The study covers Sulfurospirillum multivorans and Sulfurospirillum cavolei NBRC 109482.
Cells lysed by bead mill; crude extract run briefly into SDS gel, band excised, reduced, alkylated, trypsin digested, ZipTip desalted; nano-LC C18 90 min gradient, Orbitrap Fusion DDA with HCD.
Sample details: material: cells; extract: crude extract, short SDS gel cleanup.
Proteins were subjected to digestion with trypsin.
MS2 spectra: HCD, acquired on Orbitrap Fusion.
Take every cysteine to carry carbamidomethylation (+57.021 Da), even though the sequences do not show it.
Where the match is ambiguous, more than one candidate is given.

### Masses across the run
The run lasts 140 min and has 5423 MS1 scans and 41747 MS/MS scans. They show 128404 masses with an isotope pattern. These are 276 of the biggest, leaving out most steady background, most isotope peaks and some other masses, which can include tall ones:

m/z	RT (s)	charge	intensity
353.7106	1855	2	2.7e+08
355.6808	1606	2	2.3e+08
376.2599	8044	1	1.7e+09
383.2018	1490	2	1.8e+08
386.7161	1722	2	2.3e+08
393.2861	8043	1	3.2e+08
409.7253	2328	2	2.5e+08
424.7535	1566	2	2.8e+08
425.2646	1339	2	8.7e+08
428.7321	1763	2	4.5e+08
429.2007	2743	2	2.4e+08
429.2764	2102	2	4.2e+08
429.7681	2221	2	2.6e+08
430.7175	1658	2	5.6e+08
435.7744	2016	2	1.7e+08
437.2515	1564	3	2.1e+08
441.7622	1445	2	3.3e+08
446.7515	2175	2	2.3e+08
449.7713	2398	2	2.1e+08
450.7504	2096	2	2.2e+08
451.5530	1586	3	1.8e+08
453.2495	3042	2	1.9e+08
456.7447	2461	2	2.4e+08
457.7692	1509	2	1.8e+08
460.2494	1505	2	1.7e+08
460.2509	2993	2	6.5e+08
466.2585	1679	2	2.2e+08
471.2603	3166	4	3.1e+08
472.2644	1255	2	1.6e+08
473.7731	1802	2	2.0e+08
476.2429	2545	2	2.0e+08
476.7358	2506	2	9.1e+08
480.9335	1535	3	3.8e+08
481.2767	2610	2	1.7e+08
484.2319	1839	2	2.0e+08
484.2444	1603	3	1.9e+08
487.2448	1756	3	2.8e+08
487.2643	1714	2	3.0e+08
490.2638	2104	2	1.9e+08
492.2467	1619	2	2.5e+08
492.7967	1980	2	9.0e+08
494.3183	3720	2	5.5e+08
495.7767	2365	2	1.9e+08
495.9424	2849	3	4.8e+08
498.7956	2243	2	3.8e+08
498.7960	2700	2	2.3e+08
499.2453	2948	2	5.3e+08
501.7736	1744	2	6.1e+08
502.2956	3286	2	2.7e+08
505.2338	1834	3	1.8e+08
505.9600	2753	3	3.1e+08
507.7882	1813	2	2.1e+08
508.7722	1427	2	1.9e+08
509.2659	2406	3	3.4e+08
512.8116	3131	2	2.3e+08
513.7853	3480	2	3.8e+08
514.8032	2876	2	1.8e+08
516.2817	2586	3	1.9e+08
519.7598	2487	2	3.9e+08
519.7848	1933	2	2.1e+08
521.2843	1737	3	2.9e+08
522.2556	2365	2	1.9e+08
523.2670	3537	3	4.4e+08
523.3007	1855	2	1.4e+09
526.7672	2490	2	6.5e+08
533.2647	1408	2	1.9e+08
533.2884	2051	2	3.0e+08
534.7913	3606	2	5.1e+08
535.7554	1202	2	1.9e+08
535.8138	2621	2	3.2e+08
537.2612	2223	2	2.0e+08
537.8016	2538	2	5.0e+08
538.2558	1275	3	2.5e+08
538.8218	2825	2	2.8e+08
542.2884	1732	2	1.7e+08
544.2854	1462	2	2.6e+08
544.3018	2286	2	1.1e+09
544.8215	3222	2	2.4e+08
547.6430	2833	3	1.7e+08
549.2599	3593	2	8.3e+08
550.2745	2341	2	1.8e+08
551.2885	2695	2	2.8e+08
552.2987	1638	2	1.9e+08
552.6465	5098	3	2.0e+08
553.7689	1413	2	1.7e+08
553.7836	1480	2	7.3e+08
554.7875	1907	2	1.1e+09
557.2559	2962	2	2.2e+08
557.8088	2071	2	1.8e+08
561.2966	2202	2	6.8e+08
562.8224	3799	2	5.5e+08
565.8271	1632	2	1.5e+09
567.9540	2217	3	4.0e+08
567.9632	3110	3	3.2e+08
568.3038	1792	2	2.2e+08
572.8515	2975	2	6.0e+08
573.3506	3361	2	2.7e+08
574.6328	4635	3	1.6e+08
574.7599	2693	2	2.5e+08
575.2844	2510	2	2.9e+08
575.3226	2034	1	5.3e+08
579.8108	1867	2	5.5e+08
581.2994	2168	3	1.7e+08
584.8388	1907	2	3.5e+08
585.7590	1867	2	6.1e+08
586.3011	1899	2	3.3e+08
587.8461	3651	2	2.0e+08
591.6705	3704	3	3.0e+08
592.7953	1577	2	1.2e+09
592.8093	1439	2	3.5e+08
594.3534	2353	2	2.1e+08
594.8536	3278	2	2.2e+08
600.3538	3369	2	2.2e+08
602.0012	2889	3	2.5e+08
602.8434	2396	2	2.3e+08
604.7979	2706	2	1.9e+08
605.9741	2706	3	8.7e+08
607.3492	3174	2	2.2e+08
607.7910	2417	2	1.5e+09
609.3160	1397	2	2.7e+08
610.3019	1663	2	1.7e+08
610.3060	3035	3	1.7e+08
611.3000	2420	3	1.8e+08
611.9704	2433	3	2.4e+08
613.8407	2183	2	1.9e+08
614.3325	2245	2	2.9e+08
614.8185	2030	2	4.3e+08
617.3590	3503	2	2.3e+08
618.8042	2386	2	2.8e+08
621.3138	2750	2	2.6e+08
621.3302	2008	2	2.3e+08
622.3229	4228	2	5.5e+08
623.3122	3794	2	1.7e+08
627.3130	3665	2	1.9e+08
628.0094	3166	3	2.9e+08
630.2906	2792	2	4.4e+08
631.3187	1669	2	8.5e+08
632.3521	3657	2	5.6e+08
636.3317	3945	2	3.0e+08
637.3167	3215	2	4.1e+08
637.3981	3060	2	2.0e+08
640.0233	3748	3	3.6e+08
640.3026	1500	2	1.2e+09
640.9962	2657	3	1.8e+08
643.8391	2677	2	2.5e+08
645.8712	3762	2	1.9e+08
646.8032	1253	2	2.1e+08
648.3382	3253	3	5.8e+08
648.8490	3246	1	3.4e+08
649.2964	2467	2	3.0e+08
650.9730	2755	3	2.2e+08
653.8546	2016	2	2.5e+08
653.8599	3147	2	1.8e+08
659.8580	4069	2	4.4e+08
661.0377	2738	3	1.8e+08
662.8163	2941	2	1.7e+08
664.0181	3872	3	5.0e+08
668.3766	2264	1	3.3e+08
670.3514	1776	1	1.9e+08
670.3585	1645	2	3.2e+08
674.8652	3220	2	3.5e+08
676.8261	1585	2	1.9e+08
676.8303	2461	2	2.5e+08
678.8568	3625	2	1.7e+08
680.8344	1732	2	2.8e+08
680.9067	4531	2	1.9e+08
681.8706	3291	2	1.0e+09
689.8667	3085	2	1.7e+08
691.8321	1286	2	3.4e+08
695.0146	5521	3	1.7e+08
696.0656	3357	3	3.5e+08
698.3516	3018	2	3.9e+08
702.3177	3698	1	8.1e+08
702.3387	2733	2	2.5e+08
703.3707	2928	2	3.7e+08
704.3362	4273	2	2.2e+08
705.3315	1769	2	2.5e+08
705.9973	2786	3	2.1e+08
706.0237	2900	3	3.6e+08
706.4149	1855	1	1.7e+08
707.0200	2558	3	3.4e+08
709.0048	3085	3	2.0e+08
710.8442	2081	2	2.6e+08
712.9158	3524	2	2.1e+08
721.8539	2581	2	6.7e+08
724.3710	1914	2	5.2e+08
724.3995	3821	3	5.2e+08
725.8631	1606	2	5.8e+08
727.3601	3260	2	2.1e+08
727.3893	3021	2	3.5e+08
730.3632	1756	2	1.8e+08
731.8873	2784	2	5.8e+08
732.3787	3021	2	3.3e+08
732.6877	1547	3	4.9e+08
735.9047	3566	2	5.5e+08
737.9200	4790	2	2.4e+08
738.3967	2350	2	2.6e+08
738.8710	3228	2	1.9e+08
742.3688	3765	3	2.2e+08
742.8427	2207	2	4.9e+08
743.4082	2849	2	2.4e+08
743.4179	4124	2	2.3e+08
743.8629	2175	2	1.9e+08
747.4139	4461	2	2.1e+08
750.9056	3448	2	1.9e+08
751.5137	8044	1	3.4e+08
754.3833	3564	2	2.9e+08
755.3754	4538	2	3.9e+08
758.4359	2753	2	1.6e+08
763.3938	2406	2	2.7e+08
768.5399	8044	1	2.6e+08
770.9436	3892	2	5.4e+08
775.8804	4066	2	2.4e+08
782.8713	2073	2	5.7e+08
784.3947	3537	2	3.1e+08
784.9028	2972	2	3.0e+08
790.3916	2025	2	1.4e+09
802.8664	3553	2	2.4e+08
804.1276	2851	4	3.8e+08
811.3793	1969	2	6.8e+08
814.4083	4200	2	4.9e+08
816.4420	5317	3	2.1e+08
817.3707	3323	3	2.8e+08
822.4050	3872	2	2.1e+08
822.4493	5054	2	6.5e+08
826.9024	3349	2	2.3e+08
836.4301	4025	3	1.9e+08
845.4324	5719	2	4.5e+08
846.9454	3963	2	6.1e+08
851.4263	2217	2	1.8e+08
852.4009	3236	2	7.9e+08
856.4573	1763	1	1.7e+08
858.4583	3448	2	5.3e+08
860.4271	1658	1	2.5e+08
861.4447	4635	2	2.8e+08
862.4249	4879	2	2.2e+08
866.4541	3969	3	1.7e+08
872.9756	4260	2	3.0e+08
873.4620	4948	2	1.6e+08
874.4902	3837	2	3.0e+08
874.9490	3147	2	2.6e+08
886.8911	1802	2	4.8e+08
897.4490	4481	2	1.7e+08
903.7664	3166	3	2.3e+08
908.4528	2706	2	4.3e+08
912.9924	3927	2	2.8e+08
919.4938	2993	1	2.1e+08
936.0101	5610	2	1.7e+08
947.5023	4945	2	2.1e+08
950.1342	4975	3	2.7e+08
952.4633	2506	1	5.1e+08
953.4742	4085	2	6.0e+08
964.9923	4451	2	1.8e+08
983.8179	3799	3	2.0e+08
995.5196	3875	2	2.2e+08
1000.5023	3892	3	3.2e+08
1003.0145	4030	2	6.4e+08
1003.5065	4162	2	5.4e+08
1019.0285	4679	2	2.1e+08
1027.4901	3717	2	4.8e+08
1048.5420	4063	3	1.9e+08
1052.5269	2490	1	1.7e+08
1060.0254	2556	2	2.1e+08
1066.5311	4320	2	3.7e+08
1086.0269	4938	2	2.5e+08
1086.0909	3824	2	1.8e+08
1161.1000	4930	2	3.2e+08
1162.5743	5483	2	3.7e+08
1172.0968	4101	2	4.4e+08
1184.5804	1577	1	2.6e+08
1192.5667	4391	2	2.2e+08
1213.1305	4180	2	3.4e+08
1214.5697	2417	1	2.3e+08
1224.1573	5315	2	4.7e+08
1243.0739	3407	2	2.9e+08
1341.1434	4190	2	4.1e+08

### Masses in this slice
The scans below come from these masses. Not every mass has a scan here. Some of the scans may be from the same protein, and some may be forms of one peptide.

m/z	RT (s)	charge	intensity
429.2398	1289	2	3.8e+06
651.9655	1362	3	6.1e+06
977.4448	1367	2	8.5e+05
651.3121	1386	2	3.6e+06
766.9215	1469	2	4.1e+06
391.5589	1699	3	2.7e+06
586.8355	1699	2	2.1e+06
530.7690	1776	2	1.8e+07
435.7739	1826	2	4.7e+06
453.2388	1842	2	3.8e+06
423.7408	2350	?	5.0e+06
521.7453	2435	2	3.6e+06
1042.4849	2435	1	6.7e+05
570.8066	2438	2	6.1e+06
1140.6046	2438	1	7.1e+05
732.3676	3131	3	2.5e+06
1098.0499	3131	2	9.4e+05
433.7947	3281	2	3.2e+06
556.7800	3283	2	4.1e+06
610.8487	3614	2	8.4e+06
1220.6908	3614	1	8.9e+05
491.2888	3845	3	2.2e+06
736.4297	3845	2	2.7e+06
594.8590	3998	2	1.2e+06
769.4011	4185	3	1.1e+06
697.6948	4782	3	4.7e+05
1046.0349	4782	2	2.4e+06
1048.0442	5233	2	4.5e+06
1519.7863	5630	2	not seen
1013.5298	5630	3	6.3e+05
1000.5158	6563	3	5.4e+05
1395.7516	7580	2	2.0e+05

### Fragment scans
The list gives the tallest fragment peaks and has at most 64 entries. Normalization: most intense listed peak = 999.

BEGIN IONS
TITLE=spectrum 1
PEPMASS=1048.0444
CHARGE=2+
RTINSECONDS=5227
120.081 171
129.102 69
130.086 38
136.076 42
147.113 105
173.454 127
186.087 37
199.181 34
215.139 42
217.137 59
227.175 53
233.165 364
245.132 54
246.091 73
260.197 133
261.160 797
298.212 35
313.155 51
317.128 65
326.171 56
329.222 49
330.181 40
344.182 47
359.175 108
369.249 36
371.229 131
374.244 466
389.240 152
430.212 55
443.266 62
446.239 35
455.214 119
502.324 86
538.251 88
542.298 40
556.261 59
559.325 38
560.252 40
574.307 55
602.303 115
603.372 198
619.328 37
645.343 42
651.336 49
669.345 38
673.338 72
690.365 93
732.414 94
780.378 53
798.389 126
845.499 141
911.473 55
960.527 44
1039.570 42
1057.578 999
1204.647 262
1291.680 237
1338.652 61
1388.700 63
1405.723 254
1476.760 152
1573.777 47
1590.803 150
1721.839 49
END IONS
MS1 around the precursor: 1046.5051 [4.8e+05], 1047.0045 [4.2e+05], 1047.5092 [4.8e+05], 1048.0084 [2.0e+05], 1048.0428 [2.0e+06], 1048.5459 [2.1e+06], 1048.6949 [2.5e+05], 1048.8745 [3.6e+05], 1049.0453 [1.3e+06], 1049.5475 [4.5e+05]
Peptide: FLLMNANSFPDLETIEIK
Est. probability: 99%
Next best: none
From: Valine--tRNA ligase (valS, A0AA86AMH1)
Interpreted peaks: {"147.113": "y(1) +K", "260.197": "y(2) +I", "389.240": "y(3) +E", "502.324": "y(4) +I", "603.372": "y(5) +T", "732.414": "y(6) +E", "845.499": "y(7) +L", "960.527": "y(8) +D", "1057.578": "y(9) +P", "1204.647": "y(10) +F", "1291.680": "y(11) +S", "1405.723": "y(12) +N", "1476.760": "y(13) +A", "1590.803": "y(14) +N", "1721.839": "y(15) +M", "261.160": "b(2) +FL", "374.244": "b(3) +L", "619.328": "b(5) +MN", "690.365": "b(6) +A", "129.102": "y(1)-H2O", "130.086": "y(1)-NH3", "371.229": "y(3)-H2O", "1039.570": "y(9)-H2O", "1388.700": "y(12)-NH3", "1573.777": "y(14)-NH3", "602.303": "b(5)-NH3", "673.338": "b(6)-NH3", "233.165": "a(2)", "186.087": "internal NA", "199.181": "internal LL-CO", "215.139": "internal TI", "217.137": "internal LM-CO", "227.175": "internal LL", "245.132": "internal LM", "246.091": "internal MN", "317.128": "internal MNA", "326.171": "internal PDL", "344.182": "internal LET", "359.175": "internal LMN", "430.212": "internal LMNA", "455.214": "internal PDLE", "556.261": "internal PDLET", "669.345": "internal PDLETI", "120.081": "F immonium"}

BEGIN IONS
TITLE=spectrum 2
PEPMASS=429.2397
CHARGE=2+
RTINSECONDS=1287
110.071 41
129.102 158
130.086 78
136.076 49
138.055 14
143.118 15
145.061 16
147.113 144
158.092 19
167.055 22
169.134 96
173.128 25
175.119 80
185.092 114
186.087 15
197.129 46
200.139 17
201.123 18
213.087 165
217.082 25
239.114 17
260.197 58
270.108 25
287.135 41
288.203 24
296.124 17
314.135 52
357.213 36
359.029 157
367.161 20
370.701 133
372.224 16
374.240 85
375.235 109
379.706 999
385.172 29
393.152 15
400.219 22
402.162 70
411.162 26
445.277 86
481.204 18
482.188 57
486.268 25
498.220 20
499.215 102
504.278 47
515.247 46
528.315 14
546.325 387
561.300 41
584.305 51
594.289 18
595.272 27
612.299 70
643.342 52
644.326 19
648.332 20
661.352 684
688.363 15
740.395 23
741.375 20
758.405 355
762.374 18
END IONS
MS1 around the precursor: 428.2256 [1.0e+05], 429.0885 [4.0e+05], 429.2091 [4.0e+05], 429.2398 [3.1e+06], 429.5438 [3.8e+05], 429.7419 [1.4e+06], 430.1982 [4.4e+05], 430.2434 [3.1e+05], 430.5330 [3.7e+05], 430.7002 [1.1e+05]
Peptide: VPDTANLK
Est. probability: 99%
Next best: none
From: Valine--tRNA ligase (valS, A0AA86AMH1)
Interpreted peaks: {"147.113": "y(1) +K", "260.197": "y(2) +L", "374.240": "y(3) +N", "445.277": "y(4) +A", "546.325": "y(5) +T", "661.352": "y(6) +D", "758.405": "y(7) +P", "379.706": "y(7)^2", "197.129": "b(2) +VP", "129.102": "y(1)-H2O", "130.086": "y(1)-NH3", "357.213": "y(3)-NH3", "528.315": "y(5)-H2O", "643.342": "y(6)-H2O", "644.326": "y(6)-NH3", "740.395": "y(7)-H2O", "741.375": "y(7)-NH3", "370.701": "y(7)-H2O^2", "169.134": "a(2)", "158.092": "internal AN-CO", "185.092": "internal PD-CO", "186.087": "internal AN", "213.087": "internal PD", "217.082": "internal DT", "287.135": "internal TAN", "296.124": "internal PDT-H2O", "314.135": "internal PDT", "385.172": "internal PDTA", "400.219": "internal TANL", "402.162": "internal DTAN", "499.215": "internal PDTAN", "612.299": "internal PDTANL"}
Another precursor seems to contribute: DGTHINSGESIR [z=3] - y(1) 175.119, y(2) 288.203, y(3) 375.235, b(4) 411.162, y(4) 504.278, y(5) 561.300, y(6) 648.332, y(7) 762.374

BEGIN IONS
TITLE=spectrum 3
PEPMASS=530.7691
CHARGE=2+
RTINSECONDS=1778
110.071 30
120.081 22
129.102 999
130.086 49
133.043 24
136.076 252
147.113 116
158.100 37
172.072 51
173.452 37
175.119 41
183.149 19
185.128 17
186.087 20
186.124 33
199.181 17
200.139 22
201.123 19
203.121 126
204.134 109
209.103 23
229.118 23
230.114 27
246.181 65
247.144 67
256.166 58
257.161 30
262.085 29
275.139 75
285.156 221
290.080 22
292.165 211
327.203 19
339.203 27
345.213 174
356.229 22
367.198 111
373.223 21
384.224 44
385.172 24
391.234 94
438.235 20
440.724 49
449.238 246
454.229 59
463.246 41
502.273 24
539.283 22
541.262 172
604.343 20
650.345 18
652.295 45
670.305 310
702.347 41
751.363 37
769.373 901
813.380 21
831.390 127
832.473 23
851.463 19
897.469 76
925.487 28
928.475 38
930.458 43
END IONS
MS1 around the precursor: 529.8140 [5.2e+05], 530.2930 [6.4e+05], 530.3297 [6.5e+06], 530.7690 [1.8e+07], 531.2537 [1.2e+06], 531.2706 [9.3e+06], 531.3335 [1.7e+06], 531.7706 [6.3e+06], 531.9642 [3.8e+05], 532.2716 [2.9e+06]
Peptide: YKRMDGYK
Est. probability: 85%
Next best: YKMRDGYK - 5%
These differ by one swap of neighbours.
From: a variant or close relative of Valine--tRNA ligase (valS, A0AA86AMH1)
Interpreted peaks, assuming the first: {"147.113": "y(1) +K", "367.198": "y(3) +GY", "769.373": "y(6) +RMD", "897.469": "y(7) +K", "449.238": "y(7)^2", "292.165": "b(2) +YK", "751.363": "b(6)", "129.102": "y(1)-H2O", "130.086": "y(1)-NH3", "440.724": "y(7)-NH3^2", "275.139": "b(2)-NH3", "136.076": "Y immonium"}

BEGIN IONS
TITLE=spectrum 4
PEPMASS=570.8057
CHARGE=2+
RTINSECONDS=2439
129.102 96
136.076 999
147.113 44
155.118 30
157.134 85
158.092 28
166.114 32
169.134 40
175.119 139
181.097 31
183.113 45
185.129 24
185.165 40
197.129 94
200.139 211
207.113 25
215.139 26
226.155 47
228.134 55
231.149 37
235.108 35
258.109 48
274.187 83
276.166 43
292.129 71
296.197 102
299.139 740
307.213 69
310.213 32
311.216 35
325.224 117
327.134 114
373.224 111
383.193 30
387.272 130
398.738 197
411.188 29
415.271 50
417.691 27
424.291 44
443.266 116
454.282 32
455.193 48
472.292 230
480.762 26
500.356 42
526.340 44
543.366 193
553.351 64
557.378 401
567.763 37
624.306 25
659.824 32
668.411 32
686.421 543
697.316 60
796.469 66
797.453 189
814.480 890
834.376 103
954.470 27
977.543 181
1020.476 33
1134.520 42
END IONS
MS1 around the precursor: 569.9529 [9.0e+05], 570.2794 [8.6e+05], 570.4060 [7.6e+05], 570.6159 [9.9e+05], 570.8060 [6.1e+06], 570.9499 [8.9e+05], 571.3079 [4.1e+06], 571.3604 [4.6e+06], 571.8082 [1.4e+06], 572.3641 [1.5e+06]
Peptide: YYQEGLIVR
Est. probability: 99%
Next best: none
From: Valine--tRNA ligase (valS, A0AA86AMH1)
Interpreted peaks: {"175.119": "y(1) +R", "274.187": "y(2) +V", "387.272": "y(3) +I", "500.356": "y(4) +L", "557.378": "y(5) +G", "686.421": "y(6) +E", "814.480": "y(7) +Q", "977.543": "y(8) +Y", "327.134": "b(2) +YY", "455.193": "b(3) +Q", "158.092": "y(1)-NH3", "668.411": "y(6)-H2O", "796.469": "y(7)-H2O", "797.453": "y(7)-NH3", "398.738": "y(7)-H2O^2", "480.762": "y(8)-NH3^2", "299.139": "a(2)", "258.109": "internal QE", "292.129": "internal YQ", "136.076": "Y immonium"}
Another precursor seems to contribute: NLYAINSVHYEETR [z=3] - b(2) 228.134, y(2) 276.166, y(5) 697.316, y(6) 834.376, y(8) 1020.476, y(9) 1134.520

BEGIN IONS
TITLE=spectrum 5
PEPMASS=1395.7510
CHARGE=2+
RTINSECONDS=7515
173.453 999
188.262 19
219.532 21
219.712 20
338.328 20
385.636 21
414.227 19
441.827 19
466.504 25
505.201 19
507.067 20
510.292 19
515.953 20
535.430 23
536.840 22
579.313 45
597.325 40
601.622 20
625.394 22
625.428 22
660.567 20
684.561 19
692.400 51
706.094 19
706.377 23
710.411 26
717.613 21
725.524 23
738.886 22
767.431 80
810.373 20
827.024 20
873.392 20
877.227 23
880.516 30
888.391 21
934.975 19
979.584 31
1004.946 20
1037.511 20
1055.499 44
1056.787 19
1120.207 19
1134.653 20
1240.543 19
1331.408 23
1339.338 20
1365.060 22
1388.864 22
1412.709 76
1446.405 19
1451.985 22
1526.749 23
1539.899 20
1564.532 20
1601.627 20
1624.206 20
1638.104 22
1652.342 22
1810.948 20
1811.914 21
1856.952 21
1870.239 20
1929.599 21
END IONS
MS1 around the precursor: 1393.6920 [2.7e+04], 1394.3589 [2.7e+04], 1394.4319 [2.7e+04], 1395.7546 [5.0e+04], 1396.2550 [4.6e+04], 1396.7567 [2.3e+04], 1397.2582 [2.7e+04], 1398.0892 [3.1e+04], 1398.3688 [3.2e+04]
Peptide: no reliable match

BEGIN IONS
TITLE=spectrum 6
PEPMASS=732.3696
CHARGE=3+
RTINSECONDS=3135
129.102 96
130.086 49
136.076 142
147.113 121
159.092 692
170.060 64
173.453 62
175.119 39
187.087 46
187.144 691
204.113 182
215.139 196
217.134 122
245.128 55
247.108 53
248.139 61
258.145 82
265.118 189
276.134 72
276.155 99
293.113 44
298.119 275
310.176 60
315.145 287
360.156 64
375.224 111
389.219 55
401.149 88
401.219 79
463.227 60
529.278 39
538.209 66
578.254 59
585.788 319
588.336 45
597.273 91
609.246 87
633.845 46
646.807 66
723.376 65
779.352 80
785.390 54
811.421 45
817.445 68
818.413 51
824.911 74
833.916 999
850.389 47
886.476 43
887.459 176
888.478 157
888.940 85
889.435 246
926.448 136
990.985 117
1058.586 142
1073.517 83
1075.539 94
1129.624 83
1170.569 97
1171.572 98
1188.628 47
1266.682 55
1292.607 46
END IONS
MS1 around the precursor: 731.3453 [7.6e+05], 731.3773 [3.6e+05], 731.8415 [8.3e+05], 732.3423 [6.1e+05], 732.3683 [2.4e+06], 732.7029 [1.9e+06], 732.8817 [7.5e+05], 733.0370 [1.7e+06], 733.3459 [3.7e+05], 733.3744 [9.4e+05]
Peptide: TLWQPGMDHAGIATQNVVEK
Est. probability: 99%
Next best: none
From: Valine--tRNA ligase (valS, A0AA86AMH1)
Interpreted peaks: {"147.113": "y(1) +K", "276.155": "y(2) +E", "375.224": "y(3) +V", "588.336": "y(5) +NV", "817.445": "y(7) +TQ", "888.478": "y(8) +A", "1058.586": "y(10) +GI", "1129.624": "y(11) +A", "1266.682": "y(12) +H", "633.845": "y(12)^2", "785.390": "y(15)^2 +GMD", "833.916": "y(16)^2 +P", "990.985": "y(18)^2 +WQ", "215.139": "b(2) +TL", "401.219": "b(3) +W", "529.278": "b(4) +Q", "129.102": "y(1)-H2O", "130.086": "y(1)-NH3", "258.145": "y(2)-H2O", "824.911": "y(16)-H2O^2", "888.940": "y(17)-H2O^2", "889.435": "y(17)-NH3^2", "187.144": "a(2)", "315.145": "internal WQ", "401.149": "internal PGMD", "538.209": "internal PGMDH", "609.246": "internal PGMDHA", "159.092": "W immonium"}

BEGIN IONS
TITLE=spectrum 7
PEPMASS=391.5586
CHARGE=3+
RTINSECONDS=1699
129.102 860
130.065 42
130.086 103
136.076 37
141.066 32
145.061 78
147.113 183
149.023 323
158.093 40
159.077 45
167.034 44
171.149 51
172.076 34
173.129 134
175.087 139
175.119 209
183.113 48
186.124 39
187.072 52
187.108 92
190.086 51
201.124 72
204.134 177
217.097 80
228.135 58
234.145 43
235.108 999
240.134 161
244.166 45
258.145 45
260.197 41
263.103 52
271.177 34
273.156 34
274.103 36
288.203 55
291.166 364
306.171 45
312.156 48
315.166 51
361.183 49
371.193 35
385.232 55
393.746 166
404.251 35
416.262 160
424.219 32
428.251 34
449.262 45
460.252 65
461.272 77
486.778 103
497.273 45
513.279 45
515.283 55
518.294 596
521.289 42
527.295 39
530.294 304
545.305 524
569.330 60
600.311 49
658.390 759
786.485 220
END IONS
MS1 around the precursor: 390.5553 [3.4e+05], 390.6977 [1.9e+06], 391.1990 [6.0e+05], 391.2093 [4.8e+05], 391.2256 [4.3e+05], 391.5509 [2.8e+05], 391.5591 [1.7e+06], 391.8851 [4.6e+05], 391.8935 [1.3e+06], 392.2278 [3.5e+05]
Peptide: LSGEKLEQIR
Est. probability: 99%
Next best: none
From: Valine--tRNA ligase (valS, A0AA86AMH1)
Interpreted peaks: {"175.119": "y(1) +R", "288.203": "y(2) +I", "416.262": "y(3) +Q", "545.305": "y(4) +E", "273.156": "y(4)^2", "658.390": "y(5) +L", "786.485": "y(6) +K", "393.746": "y(6)^2", "486.778": "y(8)^2 +GE", "530.294": "y(9)^2 +S", "201.124": "b(2) +LS", "258.145": "b(3) +G", "515.283": "b(5) +EK", "158.093": "y(1)-NH3", "271.177": "y(2)-NH3", "527.295": "y(4)-H2O", "385.232": "y(6)-NH3^2", "449.262": "y(7)-H2O^2", "521.289": "y(9)-H2O^2", "183.113": "b(2)-H2O", "240.134": "b(3)-H2O", "497.273": "b(5)-H2O", "306.171": "b(6)-NH3^2", "173.129": "a(2)", "274.103": "internal SGE", "315.166": "internal GEK", "371.193": "internal LEQ", "428.251": "internal GEKL"}

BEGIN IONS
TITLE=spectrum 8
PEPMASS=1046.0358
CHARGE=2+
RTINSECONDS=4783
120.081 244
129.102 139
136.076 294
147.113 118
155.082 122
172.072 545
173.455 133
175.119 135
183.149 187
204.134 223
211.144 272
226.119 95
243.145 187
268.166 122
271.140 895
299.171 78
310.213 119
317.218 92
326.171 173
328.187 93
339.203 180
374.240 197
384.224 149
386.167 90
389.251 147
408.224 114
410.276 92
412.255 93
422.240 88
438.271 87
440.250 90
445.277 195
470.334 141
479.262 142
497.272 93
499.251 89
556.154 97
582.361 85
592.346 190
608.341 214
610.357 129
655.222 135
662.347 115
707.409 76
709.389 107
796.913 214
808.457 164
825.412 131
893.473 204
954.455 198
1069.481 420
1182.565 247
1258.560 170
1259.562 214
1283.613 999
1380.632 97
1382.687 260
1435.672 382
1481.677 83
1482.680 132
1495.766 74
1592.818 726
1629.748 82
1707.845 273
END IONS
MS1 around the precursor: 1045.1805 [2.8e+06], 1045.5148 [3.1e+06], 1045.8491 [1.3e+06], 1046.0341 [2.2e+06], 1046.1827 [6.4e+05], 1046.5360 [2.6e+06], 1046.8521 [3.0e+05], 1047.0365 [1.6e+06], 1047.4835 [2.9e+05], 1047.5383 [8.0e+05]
Peptide: GNVIDPLVTIDEYSADTLR
Est. probability: 99%
Next best: none
From: Valine--tRNA ligase (valS, A0AA86AMH1)
Interpreted peaks: {"175.119": "y(1) +R", "389.251": "y(3) +TL", "662.347": "y(6) +SAD", "825.412": "y(7) +Y", "954.455": "y(8) +E", "1069.481": "y(9) +D", "1182.565": "y(10) +I", "1283.613": "y(11) +T", "1382.687": "y(12) +V", "1495.766": "y(13) +L", "1592.818": "y(14) +P", "796.913": "y(14)^2", "1707.845": "y(15) +D", "172.072": "b(2) +GN", "271.140": "b(3) +V", "384.224": "b(4) +I", "499.251": "b(5) +D", "709.389": "b(7) +PL", "808.457": "b(8) +V", "243.145": "a(3)", "183.149": "internal PL-CO", "211.144": "internal PL", "310.213": "internal PLV", "326.171": "internal IDP", "328.187": "internal VID", "136.076": "Y immonium"}

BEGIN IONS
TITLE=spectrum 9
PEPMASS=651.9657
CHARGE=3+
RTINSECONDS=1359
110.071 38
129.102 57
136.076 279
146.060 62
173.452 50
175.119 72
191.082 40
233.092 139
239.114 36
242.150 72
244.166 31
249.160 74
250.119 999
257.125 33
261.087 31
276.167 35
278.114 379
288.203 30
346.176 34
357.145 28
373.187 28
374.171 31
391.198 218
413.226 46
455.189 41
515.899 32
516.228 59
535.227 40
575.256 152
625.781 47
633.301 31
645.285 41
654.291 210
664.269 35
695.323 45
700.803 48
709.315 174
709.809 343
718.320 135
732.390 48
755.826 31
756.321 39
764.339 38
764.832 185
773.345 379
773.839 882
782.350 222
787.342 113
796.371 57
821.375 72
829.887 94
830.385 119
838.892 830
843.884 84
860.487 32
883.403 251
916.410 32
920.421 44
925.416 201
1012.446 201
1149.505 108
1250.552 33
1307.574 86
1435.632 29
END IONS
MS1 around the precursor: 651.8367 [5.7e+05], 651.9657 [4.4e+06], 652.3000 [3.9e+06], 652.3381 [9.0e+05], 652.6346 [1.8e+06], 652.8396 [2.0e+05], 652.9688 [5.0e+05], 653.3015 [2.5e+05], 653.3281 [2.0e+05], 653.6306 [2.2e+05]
Peptide: NYIQQGTHESTH[+15.9949]EHTR
Est. probability: 70%
Next best: something else - 30%
From: YccA-like membrane protein (SMUL_3270, A0AA86APE5), if the peptide is right
Interpreted peaks: {"175.119": "y(1) +R", "276.167": "y(2) +T", "413.226": "y(3) +H", "695.323": "y(5) +H[+15.9949]E", "796.371": "y(6) +T", "883.403": "y(7) +S", "1012.446": "y(8) +E", "1149.505": "y(9) +H", "575.256": "y(9)^2", "1250.552": "y(10) +T", "625.781": "y(10)^2", "1307.574": "y(11) +G", "654.291": "y(11)^2", "1435.632": "y(12) +Q", "718.320": "y(12)^2", "782.350": "y(13)^2 +Q", "838.892": "y(14)^2 +I", "920.421": "y(15)^2 +Y", "278.114": "b(2) +NY", "391.198": "b(3) +I", "645.285": "y(11)-H2O^2", "709.315": "y(12)-H2O^2", "709.809": "y(12)-NH3^2", "773.345": "y(13)-H2O^2", "773.839": "y(13)-NH3^2", "829.887": "y(14)-H2O^2", "830.385": "y(14)-NH3^2", "261.087": "b(2)-NH3", "373.187": "b(3)-H2O", "374.171": "b(3)-NH3", "925.416": "b(8)-NH3", "250.119": "a(2)", "239.114": "internal TH", "242.150": "internal IQ", "257.125": "internal QQ", "455.189": "internal THES", "110.071": "H immonium", "136.076": "Y immonium"}

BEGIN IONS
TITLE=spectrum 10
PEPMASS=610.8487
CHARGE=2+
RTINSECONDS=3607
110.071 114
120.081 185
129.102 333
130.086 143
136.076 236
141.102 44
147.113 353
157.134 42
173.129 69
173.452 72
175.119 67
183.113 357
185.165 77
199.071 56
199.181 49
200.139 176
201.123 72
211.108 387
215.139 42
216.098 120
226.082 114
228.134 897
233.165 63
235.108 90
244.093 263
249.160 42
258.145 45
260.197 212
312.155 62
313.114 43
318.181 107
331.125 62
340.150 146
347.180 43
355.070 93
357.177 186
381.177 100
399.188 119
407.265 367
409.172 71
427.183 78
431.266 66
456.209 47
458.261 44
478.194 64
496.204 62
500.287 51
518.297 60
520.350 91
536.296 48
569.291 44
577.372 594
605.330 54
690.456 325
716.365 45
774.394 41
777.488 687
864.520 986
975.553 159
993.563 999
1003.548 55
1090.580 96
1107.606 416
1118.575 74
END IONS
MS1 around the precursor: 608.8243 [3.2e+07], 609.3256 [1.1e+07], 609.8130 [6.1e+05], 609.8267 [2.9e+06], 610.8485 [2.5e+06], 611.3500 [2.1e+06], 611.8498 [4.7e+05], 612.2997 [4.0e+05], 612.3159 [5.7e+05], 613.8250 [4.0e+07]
Peptide: LNESSLGLFIK
Est. probability: 99%
Next best: none
From: YccA-like membrane protein (SMUL_3270, A0AA86APE5)
Interpreted peaks: {"147.113": "y(1) +K", "260.197": "y(2) +I", "407.265": "y(3) +F", "520.350": "y(4) +L", "577.372": "y(5) +G", "690.456": "y(6) +L", "777.488": "y(7) +S", "864.520": "y(8) +S", "993.563": "y(9) +E", "1107.606": "y(10) +N", "228.134": "b(2) +LN", "357.177": "b(3) +E", "129.102": "y(1)-H2O", "130.086": "y(1)-NH3", "975.553": "y(9)-H2O", "1090.580": "y(10)-NH3", "211.108": "b(2)-NH3", "340.150": "b(3)-NH3", "427.183": "b(4)-NH3", "200.139": "a(2)", "173.129": "internal SL-CO", "183.113": "internal SL-H2O", "201.123": "internal SL", "216.098": "internal NE-CO", "226.082": "internal NE-H2O", "244.093": "internal NE", "258.145": "internal SLG", "313.114": "internal NES-H2O", "318.181": "internal GLF", "331.125": "internal NES", "431.266": "internal LGLF", "120.081": "F immonium"}

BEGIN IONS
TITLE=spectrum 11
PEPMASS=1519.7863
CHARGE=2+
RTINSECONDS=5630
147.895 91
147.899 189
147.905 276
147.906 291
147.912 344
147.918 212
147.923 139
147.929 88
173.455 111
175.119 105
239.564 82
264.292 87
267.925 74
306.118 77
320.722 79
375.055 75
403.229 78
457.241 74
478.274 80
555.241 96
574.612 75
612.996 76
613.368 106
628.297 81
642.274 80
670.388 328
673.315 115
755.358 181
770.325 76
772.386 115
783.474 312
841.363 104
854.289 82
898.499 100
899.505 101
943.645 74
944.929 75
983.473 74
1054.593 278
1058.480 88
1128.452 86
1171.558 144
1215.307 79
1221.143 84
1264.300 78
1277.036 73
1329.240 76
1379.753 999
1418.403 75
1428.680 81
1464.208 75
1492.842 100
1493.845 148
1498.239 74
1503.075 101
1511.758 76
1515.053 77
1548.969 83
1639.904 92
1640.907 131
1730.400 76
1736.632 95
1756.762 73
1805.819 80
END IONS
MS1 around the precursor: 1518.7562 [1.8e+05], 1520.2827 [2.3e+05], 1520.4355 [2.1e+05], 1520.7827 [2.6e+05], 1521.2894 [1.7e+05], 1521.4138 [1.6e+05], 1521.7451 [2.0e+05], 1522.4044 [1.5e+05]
Peptide: IANSATDVGDNIEVFIPLDGVDLGPIVER
Est. probability: 99%
Next best: none
From: Valine--tRNA ligase (valS, A0AA86AMH1)
Interpreted peaks: {"175.119": "y(1) +R", "403.229": "y(3) +VE", "613.368": "y(5) +PI", "670.388": "y(6) +G", "783.474": "y(7) +L", "898.499": "y(8) +D", "1054.593": "y(10) +GV", "1379.753": "y(13) +PLD", "1492.842": "y(14) +I", "1639.904": "y(15) +F", "457.241": "b(5)", "673.315": "b(7) +TD", "772.386": "b(8) +V", "1058.480": "b(11) +GDN", "1171.558": "b(12) +I", "755.358": "b(8)-NH3", "899.505": "y(8) isotope", "1493.845": "y(14) isotope", "1640.907": "y(15) isotope"}

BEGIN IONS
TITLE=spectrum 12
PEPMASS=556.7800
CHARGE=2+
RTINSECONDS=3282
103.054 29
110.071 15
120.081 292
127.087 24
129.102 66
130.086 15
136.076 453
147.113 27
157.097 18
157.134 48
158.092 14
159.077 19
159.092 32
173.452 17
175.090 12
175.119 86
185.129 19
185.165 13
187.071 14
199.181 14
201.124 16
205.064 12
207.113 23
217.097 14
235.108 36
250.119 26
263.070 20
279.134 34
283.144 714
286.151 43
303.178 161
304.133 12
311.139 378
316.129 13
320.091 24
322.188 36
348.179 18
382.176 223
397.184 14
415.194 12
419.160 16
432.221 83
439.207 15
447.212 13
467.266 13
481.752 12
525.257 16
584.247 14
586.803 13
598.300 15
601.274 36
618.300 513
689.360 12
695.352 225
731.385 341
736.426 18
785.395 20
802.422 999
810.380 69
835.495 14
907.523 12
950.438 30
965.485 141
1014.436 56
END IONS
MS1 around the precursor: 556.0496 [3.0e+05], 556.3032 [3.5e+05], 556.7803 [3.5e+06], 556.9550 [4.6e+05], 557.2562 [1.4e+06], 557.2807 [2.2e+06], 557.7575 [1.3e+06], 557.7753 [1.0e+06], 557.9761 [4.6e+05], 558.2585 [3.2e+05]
Peptide: FYAIWEQR
Est. probability: 99%
Next best: none
From: Valine--tRNA ligase (valS, A0AA86AMH1)
Interpreted peaks: {"175.119": "y(1) +R", "303.178": "y(2) +Q", "432.221": "y(3) +E", "618.300": "y(4) +W", "731.385": "y(5) +I", "802.422": "y(6) +A", "965.485": "y(7) +Y", "311.139": "b(2) +FY", "382.176": "b(3) +A", "810.380": "b(6) +IWE", "158.092": "y(1)-NH3", "286.151": "y(2)-NH3", "415.194": "y(3)-NH3", "601.274": "y(4)-NH3", "785.395": "y(6)-NH3", "283.144": "a(2)", "157.134": "internal AI-CO", "185.129": "internal AI", "207.113": "internal YA-CO", "235.108": "internal YA", "316.129": "internal WE", "120.081": "F immonium", "136.076": "Y immonium", "159.092": "W immonium"}
Another precursor seems to contribute: VGM[+15.9949]DPFEFR [z=2] - b(2) 157.097, b(3) 304.133, y(2) 322.188, b(4) 419.160, y(4) 598.300, y(5) 695.352, y(8) 1014.436

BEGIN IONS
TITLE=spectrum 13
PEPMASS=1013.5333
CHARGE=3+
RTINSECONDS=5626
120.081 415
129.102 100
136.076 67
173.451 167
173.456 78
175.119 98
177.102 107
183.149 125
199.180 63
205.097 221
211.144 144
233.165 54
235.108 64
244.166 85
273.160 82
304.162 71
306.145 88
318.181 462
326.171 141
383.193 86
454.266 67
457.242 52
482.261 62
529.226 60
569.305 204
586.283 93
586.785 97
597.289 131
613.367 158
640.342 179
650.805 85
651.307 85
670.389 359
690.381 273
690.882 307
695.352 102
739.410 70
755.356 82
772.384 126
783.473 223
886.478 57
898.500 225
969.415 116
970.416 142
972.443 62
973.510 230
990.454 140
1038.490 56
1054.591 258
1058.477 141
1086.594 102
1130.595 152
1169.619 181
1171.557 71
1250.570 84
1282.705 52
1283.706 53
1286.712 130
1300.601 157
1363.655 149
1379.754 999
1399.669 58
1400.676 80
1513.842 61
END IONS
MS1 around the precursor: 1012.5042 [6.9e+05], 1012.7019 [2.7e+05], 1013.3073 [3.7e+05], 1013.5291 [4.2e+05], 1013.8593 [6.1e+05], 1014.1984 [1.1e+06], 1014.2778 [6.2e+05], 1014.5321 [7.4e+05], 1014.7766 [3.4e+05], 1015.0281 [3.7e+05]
Same neutral mass as scan 11, at another charge and at about the same time. Shared peaks include that scan's b(12), y(1), y(5), y(6), y(7), y(8), y(10) and y(13).
Peptide: IANSATDVGDNIEVFIPLDGVDLGPIVER
Est. probability: 99%
Next best: none
From: Valine--tRNA ligase (valS, A0AA86AMH1)
Interpreted peaks: {"175.119": "y(1) +R", "304.162": "y(2) +E", "613.367": "y(5) +PIV", "670.389": "y(6) +G", "783.473": "y(7) +L", "898.500": "y(8) +D", "1054.591": "y(10) +GV", "1169.619": "y(11) +D", "1282.705": "y(12) +L", "1379.754": "y(13) +P", "690.381": "y(13)^2", "457.242": "b(5)", "772.384": "b(8) +TDV", "1058.477": "b(11) +GDN", "1171.557": "b(12) +I", "1300.601": "b(13) +E", "1399.669": "b(14) +V", "755.356": "b(8)-NH3", "183.149": "internal IP-CO", "211.144": "internal IP", "326.171": "internal PLD", "383.193": "internal PLDG", "482.261": "internal PLDGV", "597.289": "internal PLDGVD", "120.081": "F immonium", "690.882": "y(13)^2 isotope", "1283.706": "y(12) isotope", "1400.676": "b(14) isotope"}

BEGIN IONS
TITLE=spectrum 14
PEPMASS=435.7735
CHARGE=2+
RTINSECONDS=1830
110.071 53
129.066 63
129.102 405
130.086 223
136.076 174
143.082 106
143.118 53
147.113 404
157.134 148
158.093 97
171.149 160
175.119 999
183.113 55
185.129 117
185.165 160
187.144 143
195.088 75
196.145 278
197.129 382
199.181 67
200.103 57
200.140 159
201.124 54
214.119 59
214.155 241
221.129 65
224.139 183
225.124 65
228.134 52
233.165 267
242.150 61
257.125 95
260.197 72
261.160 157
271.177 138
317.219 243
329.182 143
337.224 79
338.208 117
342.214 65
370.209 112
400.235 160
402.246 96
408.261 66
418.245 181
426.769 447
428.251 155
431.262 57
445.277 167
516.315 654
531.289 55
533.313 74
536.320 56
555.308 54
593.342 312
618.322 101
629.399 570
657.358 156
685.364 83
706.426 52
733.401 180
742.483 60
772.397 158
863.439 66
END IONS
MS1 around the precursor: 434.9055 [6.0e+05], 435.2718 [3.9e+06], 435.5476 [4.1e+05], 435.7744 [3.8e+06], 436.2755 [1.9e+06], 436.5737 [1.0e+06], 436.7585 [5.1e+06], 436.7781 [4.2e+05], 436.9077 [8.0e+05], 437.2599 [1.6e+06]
Peptide: QLLAQGIK
Est. probability: 99%
Next best: none
From: Valine--tRNA ligase (valS, A0AA86AMH1)
Interpreted peaks: {"147.113": "y(1) +K", "260.197": "y(2) +I", "317.219": "y(3) +G", "445.277": "y(4) +Q", "516.315": "y(5) +A", "629.399": "y(6) +L", "742.483": "y(7) +L", "242.150": "b(2) +QL", "129.102": "y(1)-H2O", "130.086": "y(1)-NH3", "428.251": "y(4)-NH3", "224.139": "b(2)-H2O", "225.124": "b(2)-NH3", "337.224": "b(3)-H2O", "338.208": "b(3)-NH3", "408.261": "b(4)-H2O", "536.320": "b(5)-H2O", "593.342": "b(6)-H2O", "706.426": "b(7)-H2O", "214.155": "a(2)", "426.769": "prec-H2O^2", "257.125": "internal AQG", "370.209": "internal LAQG"}

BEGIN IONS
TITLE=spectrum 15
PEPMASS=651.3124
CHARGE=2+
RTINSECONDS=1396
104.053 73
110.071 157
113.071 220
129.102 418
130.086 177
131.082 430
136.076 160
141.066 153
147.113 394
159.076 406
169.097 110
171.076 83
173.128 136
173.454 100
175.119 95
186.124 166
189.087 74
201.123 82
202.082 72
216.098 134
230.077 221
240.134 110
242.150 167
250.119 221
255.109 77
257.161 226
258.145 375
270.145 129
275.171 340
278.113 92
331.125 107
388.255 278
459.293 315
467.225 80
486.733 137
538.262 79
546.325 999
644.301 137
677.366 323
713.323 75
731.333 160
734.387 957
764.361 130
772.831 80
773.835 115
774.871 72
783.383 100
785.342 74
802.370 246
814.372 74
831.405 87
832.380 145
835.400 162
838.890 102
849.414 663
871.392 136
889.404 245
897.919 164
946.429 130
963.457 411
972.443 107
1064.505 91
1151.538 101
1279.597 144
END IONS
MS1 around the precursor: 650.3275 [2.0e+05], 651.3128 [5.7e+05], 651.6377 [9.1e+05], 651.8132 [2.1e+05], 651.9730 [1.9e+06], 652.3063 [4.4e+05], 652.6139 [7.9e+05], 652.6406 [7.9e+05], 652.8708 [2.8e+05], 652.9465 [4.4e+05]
Peptide: no peptide assigned

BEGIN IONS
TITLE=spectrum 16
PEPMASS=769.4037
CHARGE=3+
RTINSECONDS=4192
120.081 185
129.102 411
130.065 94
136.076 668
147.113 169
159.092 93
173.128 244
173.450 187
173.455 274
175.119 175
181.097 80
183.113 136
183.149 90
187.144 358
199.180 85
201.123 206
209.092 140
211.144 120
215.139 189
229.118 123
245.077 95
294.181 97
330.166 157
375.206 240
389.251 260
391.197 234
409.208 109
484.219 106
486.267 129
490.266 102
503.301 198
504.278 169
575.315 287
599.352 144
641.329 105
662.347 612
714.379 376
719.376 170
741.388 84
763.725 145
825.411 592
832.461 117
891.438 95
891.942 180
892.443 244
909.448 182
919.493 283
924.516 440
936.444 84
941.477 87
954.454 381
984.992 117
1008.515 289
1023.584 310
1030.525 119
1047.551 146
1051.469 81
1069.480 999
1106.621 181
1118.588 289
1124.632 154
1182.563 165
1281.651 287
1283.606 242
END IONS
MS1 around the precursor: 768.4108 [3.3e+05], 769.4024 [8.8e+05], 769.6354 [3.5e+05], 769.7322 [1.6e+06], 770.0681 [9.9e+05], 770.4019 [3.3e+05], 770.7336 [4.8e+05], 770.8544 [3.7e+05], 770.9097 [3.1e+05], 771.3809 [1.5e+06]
Relative to scan 8, the neutral mass is about 215.13 Da heavier. Recurring here: that scan's y(1), y(3), y(6), y(7), y(8), y(9), y(10) and y(11). Shifted by that mass: that scan's b(3) to 486.267 (b(5) here), b(4) to 599.352 (b(6) here), b(5) to 714.379 (b(7) here), b(7) to 924.516 (b(9) here), b(8) to 1023.584 (b(10) here).
Peptide: SKGNVIDPLVTIDEYSADTLR
Est. probability: 99%
Next best: none
From: Valine--tRNA ligase (valS, A0AA86AMH1)
Interpreted peaks: {"175.119": "y(1) +R", "389.251": "y(3) +TL", "504.278": "y(4) +D", "575.315": "y(5) +A", "662.347": "y(6) +S", "825.411": "y(7) +Y", "954.454": "y(8) +E", "1069.480": "y(9) +D", "1182.563": "y(10) +I", "1283.606": "y(11) +T", "486.267": "b(5)", "599.352": "b(6) +I", "714.379": "b(7) +D", "924.516": "b(9) +PL", "1023.584": "b(10) +V", "1124.632": "b(11) +T", "936.444": "y(8)-H2O", "1051.469": "y(9)-H2O", "1008.515": "y(18)-H2O^2", "1106.621": "b(11)-H2O", "763.725": "prec-NH3^3", "173.128": "internal VT-CO", "183.113": "internal VT-H2O", "183.149": "internal PL-CO", "187.144": "internal TI-CO", "201.123": "internal VT", "211.144": "internal PL", "215.139": "internal TI", "229.118": "internal ID", "245.077": "internal DE", "330.166": "internal TID", "136.076": "Y immonium"}

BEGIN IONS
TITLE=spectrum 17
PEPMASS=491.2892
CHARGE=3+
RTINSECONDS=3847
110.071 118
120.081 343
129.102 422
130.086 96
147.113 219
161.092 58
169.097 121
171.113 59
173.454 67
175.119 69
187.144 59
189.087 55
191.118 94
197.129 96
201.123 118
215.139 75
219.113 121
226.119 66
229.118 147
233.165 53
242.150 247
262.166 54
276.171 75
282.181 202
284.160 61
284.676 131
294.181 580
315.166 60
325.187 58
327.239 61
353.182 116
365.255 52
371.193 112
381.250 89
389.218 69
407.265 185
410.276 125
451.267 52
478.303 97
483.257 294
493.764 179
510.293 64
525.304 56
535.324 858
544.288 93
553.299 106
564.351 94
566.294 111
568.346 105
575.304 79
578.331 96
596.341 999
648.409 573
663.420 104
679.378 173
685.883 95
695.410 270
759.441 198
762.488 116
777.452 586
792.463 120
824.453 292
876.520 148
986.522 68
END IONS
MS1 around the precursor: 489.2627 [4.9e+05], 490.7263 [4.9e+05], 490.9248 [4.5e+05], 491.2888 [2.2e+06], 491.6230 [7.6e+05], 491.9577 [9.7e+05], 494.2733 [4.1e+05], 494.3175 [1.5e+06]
Peptide: ADKPAIVELGAIFK
Est. probability: 99%
Next best: none
From: Valine--tRNA ligase (valS, A0AA86AMH1)
Interpreted peaks: {"147.113": "y(1) +K", "294.181": "y(2) +F", "407.265": "y(3) +I", "478.303": "y(4) +A", "535.324": "y(5) +G", "648.409": "y(6) +L", "777.452": "y(7) +E", "876.520": "y(8) +V", "315.166": "b(3) +ADK", "483.257": "b(5) +PA", "596.341": "b(6) +I", "695.410": "b(7) +V", "824.453": "b(8) +E", "129.102": "y(1)-H2O", "130.086": "y(1)-NH3", "276.171": "y(2)-H2O", "759.441": "y(7)-H2O", "578.331": "b(6)-H2O", "568.346": "a(6)", "169.097": "internal PA", "171.113": "internal LG", "201.123": "internal VE-CO", "229.118": "internal VE", "242.150": "internal LGA", "282.181": "internal PAI", "371.193": "internal ELGA", "381.250": "internal PAIV", "389.218": "internal GAIF", "410.276": "internal KPAI", "510.293": "internal PAIVE", "120.081": "F immonium"}

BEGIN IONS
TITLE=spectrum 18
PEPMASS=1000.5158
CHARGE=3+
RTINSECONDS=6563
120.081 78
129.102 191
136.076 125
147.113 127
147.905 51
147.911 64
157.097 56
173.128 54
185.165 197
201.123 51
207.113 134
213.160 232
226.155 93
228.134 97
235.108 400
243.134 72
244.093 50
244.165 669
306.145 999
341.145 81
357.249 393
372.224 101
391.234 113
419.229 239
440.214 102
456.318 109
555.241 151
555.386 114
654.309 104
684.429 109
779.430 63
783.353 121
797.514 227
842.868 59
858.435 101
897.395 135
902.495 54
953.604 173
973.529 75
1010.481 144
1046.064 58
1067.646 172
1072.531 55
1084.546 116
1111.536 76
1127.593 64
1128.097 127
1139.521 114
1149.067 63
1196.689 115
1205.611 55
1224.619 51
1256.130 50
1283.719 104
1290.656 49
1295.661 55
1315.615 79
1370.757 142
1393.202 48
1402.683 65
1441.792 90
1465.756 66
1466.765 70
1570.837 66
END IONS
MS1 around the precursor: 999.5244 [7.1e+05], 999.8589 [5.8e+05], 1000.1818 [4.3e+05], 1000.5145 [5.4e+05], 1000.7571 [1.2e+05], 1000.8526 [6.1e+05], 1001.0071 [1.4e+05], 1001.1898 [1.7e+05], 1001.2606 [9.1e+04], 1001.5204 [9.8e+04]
Peptide: no confident match
Some peaks fit a peptide that may have been co-isolated: SFALPENVDVENIEASSENGVLEVVLPK [z=3] - y(1) 147.113, b(2) 235.108, y(2) 244.165, b(3) 306.145, y(3) 357.249, b(4) 419.229, y(4) 456.318, y(5) 555.386, y(6) 684.429, y(7) 797.514, b(8) 858.435, y(9) 953.604, y(10) 1067.646, b(10) 1072.531, y(11) 1196.689, y(12) 1283.719, b(12) 1315.615, y(13) 1370.757, y(14) 1441.792, y(15) 1570.837

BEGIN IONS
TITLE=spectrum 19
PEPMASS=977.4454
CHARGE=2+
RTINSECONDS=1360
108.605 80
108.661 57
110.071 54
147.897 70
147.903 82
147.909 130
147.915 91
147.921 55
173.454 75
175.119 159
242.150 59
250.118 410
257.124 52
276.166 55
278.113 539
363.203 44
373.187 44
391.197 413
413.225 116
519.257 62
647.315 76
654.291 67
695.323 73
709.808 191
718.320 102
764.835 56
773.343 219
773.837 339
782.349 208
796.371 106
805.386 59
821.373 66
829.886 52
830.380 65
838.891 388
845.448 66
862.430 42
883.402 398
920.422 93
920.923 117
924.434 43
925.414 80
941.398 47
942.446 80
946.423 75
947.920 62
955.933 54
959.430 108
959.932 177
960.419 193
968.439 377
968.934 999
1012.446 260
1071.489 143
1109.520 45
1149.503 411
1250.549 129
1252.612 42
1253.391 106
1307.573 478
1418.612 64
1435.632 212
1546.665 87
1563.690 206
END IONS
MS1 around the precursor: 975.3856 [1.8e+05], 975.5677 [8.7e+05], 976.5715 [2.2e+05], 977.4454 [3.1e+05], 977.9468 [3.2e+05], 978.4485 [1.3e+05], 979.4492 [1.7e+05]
Peptide: NYIQQGTHESTH[+15.9949]EHTR
Est. probability: 70%
Next best: something else - 30%
From: YccA-like membrane protein (SMUL_3270, A0AA86APE5), if the peptide is right
Interpreted peaks: {"175.119": "y(1) +R", "276.166": "y(2) +T", "413.225": "y(3) +H", "695.323": "y(5) +H[+15.9949]E", "796.371": "y(6) +T", "883.402": "y(7) +S", "1012.446": "y(8) +E", "1149.503": "y(9) +H", "1250.549": "y(10) +T", "1307.573": "y(11) +G", "654.291": "y(11)^2", "1435.632": "y(12) +Q", "718.320": "y(12)^2", "1563.690": "y(13) +Q", "782.349": "y(13)^2", "838.891": "y(14)^2 +I", "920.422": "y(15)^2 +Y", "278.113": "b(2) +NY", "391.197": "b(3) +I", "519.257": "b(4) +Q", "647.315": "b(5) +Q", "805.386": "b(7) +GT", "942.446": "b(8) +H", "1071.489": "b(9) +E", "1418.612": "y(12)-NH3", "709.808": "y(12)-NH3^2", "1546.665": "y(13)-NH3", "773.343": "y(13)-H2O^2", "773.837": "y(13)-NH3^2", "829.886": "y(14)-H2O^2", "830.380": "y(14)-NH3^2", "373.187": "b(3)-H2O", "924.434": "b(8)-H2O", "925.414": "b(8)-NH3", "250.118": "a(2)", "363.203": "a(3)", "968.439": "prec-H2O^2", "968.934": "prec-NH3^2", "242.150": "internal IQ", "257.124": "internal QQ", "110.071": "H immonium", "920.923": "y(15)^2 isotope"}

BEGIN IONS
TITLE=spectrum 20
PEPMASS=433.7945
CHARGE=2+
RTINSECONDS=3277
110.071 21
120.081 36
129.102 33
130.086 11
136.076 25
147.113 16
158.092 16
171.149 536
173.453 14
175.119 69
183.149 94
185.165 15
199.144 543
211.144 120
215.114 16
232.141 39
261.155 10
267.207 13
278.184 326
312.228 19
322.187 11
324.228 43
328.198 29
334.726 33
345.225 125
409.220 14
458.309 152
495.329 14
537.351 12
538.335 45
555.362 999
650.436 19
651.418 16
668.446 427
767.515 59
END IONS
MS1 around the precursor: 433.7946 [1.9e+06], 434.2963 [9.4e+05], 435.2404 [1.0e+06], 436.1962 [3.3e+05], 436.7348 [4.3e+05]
Peptide: VVLPLIGR
Est. probability: 99%
Next best: none
From: Valine--tRNA ligase (valS, A0AA86AMH1)
Interpreted peaks: {"175.119": "y(1) +R", "232.141": "y(2) +G", "345.225": "y(3) +I", "458.309": "y(4) +L", "555.362": "y(5) +P", "278.184": "y(5)^2", "668.446": "y(6) +L", "334.726": "y(6)^2", "767.515": "y(7) +V", "199.144": "b(2) +VV", "312.228": "b(3) +L", "158.092": "y(1)-NH3", "215.114": "y(2)-NH3", "328.198": "y(3)-NH3", "538.335": "y(5)-NH3", "651.418": "y(6)-NH3", "171.149": "a(2)", "183.149": "internal LP-CO", "211.144": "internal LP", "324.228": "internal LPL"}

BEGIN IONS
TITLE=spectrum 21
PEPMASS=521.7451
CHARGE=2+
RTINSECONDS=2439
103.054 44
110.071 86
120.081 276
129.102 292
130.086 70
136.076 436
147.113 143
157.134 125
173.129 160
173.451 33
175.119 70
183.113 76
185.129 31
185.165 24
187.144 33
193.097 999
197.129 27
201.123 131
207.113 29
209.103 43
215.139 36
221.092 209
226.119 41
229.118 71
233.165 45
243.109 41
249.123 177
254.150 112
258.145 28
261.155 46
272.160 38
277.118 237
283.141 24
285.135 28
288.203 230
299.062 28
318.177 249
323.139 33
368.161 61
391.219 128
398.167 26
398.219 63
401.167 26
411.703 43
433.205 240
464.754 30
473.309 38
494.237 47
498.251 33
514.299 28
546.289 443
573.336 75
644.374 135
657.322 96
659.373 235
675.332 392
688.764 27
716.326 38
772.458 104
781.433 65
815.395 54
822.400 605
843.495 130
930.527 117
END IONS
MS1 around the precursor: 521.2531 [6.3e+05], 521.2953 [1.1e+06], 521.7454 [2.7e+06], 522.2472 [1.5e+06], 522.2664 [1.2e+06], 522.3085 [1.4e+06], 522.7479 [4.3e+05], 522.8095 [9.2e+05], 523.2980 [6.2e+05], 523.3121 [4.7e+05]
Peptide: GYFEIDGNK
Est. probability: 99%
Next best: none
From: Valine--tRNA ligase (valS, A0AA86AMH1)
Interpreted peaks: {"147.113": "y(1) +K", "261.155": "y(2) +N", "318.177": "y(3) +G", "433.205": "y(4) +D", "546.289": "y(5) +I", "675.332": "y(6) +E", "822.400": "y(7) +F", "411.703": "y(7)^2", "221.092": "b(2) +GY", "368.161": "b(3) +F", "129.102": "y(1)-H2O", "130.086": "y(1)-NH3", "657.322": "y(6)-H2O", "193.097": "a(2)", "229.118": "internal ID", "249.123": "internal FE-CO", "277.118": "internal FE", "120.081": "F immonium", "136.076": "Y immonium"}
Another precursor seems to contribute: LSALGEGGLVK [z=2] - b(2) 201.123, b(3) 272.160, y(5) 473.309, y(7) 659.373, y(8) 772.458, y(9) 843.495, y(10) 930.527

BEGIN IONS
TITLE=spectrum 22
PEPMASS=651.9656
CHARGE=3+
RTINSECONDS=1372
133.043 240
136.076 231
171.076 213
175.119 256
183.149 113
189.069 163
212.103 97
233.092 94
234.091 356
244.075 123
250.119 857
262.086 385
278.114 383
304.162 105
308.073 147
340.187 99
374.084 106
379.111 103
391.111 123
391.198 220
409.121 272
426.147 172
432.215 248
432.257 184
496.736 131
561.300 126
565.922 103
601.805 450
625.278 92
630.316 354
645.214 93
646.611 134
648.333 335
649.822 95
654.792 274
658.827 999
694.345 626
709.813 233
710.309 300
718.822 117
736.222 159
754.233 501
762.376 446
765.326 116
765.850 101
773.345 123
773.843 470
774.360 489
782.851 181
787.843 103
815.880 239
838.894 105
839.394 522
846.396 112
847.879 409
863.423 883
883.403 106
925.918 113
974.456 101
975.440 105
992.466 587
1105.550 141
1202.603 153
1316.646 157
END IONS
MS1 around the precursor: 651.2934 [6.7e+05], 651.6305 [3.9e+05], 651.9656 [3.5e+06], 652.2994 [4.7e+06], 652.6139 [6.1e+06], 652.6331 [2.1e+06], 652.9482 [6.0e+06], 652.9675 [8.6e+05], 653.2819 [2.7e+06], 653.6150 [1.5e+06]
Peptide: NYIQQGTHESTH[+15.9949]EHTR
Est. probability: 10%
Next best: NYIQQGTHESTHEH[+15.9949]TR - 10%; something else - 80%
The site of the modification is ambiguous.
From: YccA-like membrane protein (SMUL_3270, A0AA86APE5), if the peptide is right
Interpreted peaks, assuming the first: {"175.119": "y(1) +R", "883.403": "y(7)", "838.894": "y(14)^2", "278.114": "b(2) +NY", "391.198": "b(3) +I", "709.813": "y(12)-NH3^2", "773.345": "y(13)-H2O^2", "773.843": "y(13)-NH3^2", "250.119": "a(2)", "136.076": "Y immonium", "710.309": "y(12)-NH3^2 isotope"}

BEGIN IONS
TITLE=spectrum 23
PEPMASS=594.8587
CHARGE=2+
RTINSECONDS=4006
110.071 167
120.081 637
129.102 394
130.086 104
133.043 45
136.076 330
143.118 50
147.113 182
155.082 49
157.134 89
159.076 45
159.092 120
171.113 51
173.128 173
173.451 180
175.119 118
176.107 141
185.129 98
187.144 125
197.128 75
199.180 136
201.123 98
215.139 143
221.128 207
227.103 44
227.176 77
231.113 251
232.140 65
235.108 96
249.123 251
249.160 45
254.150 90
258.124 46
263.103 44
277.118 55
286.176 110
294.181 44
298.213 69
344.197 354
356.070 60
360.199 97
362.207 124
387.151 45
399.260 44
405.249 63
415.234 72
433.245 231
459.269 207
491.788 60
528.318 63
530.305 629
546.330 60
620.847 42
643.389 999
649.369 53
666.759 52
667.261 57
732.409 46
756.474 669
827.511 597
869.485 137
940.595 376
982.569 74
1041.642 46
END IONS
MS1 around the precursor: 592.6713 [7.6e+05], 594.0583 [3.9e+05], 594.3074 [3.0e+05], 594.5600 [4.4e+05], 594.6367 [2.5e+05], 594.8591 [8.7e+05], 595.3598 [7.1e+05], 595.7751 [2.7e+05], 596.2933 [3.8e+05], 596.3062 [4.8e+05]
Peptide: FTLAILAVQGR
Est. probability: 99%
Next best: none
From: Valine--tRNA ligase (valS, A0AA86AMH1)
Interpreted peaks: {"175.119": "y(1) +R", "232.140": "y(2) +G", "360.199": "y(3) +Q", "459.269": "y(4) +V", "530.305": "y(5) +A", "643.389": "y(6) +L", "756.474": "y(7) +I", "827.511": "y(8) +A", "940.595": "y(9) +L", "1041.642": "y(10) +T", "249.123": "b(2) +FT", "362.207": "b(3) +L", "433.245": "b(4) +A", "546.330": "b(5) +I", "231.113": "b(2)-H2O", "344.197": "b(3)-H2O", "415.234": "b(4)-H2O", "528.318": "b(5)-H2O", "221.128": "a(2)", "405.249": "a(4)", "143.118": "internal AV-CO", "157.134": "internal LA-CO", "171.113": "internal AV", "185.129": "internal LA", "187.144": "internal TL-CO", "197.128": "internal TL-H2O", "199.180": "internal IL-CO", "215.139": "internal TL", "227.176": "internal IL", "286.176": "internal TLA", "298.213": "internal LAI", "399.260": "internal TLAI", "120.081": "F immonium"}

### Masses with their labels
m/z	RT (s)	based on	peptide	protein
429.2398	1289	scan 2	VPDTANLK	valS
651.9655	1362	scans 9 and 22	NYIQQGTHESTH[+15.9949]EHTR (uncertain)	YccA-like membrane protein (A0AA86APE5), if the peptide is right
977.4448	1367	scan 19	NYIQQGTHESTH[+15.9949]EHTR (uncertain)	YccA-like membrane protein (A0AA86APE5), if the peptide is right
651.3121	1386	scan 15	not assigned	-
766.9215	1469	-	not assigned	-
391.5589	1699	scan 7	LSGEKLEQIR	valS
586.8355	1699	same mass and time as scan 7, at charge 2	LSGEKLEQIR	valS
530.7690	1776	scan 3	YKRMDGYK	a variant or close relative of valS
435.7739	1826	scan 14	QLLAQGIK	valS
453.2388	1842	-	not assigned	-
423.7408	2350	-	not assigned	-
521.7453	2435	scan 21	GYFEIDGNK	valS
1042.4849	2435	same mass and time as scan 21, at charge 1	GYFEIDGNK	valS
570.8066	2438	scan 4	YYQEGLIVR	valS
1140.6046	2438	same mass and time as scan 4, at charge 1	YYQEGLIVR	valS
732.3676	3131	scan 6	TLWQPGMDHAGIATQNVVEK	valS
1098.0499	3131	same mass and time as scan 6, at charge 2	TLWQPGMDHAGIATQNVVEK	valS
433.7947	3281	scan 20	VVLPLIGR	valS
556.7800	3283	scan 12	FYAIWEQR	valS
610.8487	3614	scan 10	LNESSLGLFIK	YccA-like membrane protein (A0AA86APE5)
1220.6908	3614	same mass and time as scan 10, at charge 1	LNESSLGLFIK	YccA-like membrane protein (A0AA86APE5)
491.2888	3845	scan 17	ADKPAIVELGAIFK	valS
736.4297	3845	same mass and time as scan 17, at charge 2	ADKPAIVELGAIFK	valS
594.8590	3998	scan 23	FTLAILAVQGR	valS
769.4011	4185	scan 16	SKGNVIDPLVTIDEYSADTLR	valS
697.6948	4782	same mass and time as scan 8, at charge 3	GNVIDPLVTIDEYSADTLR	valS
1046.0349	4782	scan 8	GNVIDPLVTIDEYSADTLR	valS
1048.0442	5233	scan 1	FLLMNANSFPDLETIEIK	valS
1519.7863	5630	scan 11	IANSATDVGDNIEVFIPLDGVDLGPIVER	valS
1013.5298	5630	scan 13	IANSATDVGDNIEVFIPLDGVDLGPIVER	valS
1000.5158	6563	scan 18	not assigned	-
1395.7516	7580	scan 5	not assigned	-

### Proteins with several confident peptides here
- Scans 1, 2, 3, 4, 6, 7, 8, 11, 12, 13, 14, 16, 17, 20, 21 and 23: 15 peptides of Valine--tRNA ligase (valS, A0AA86AMH1) or of its close relatives.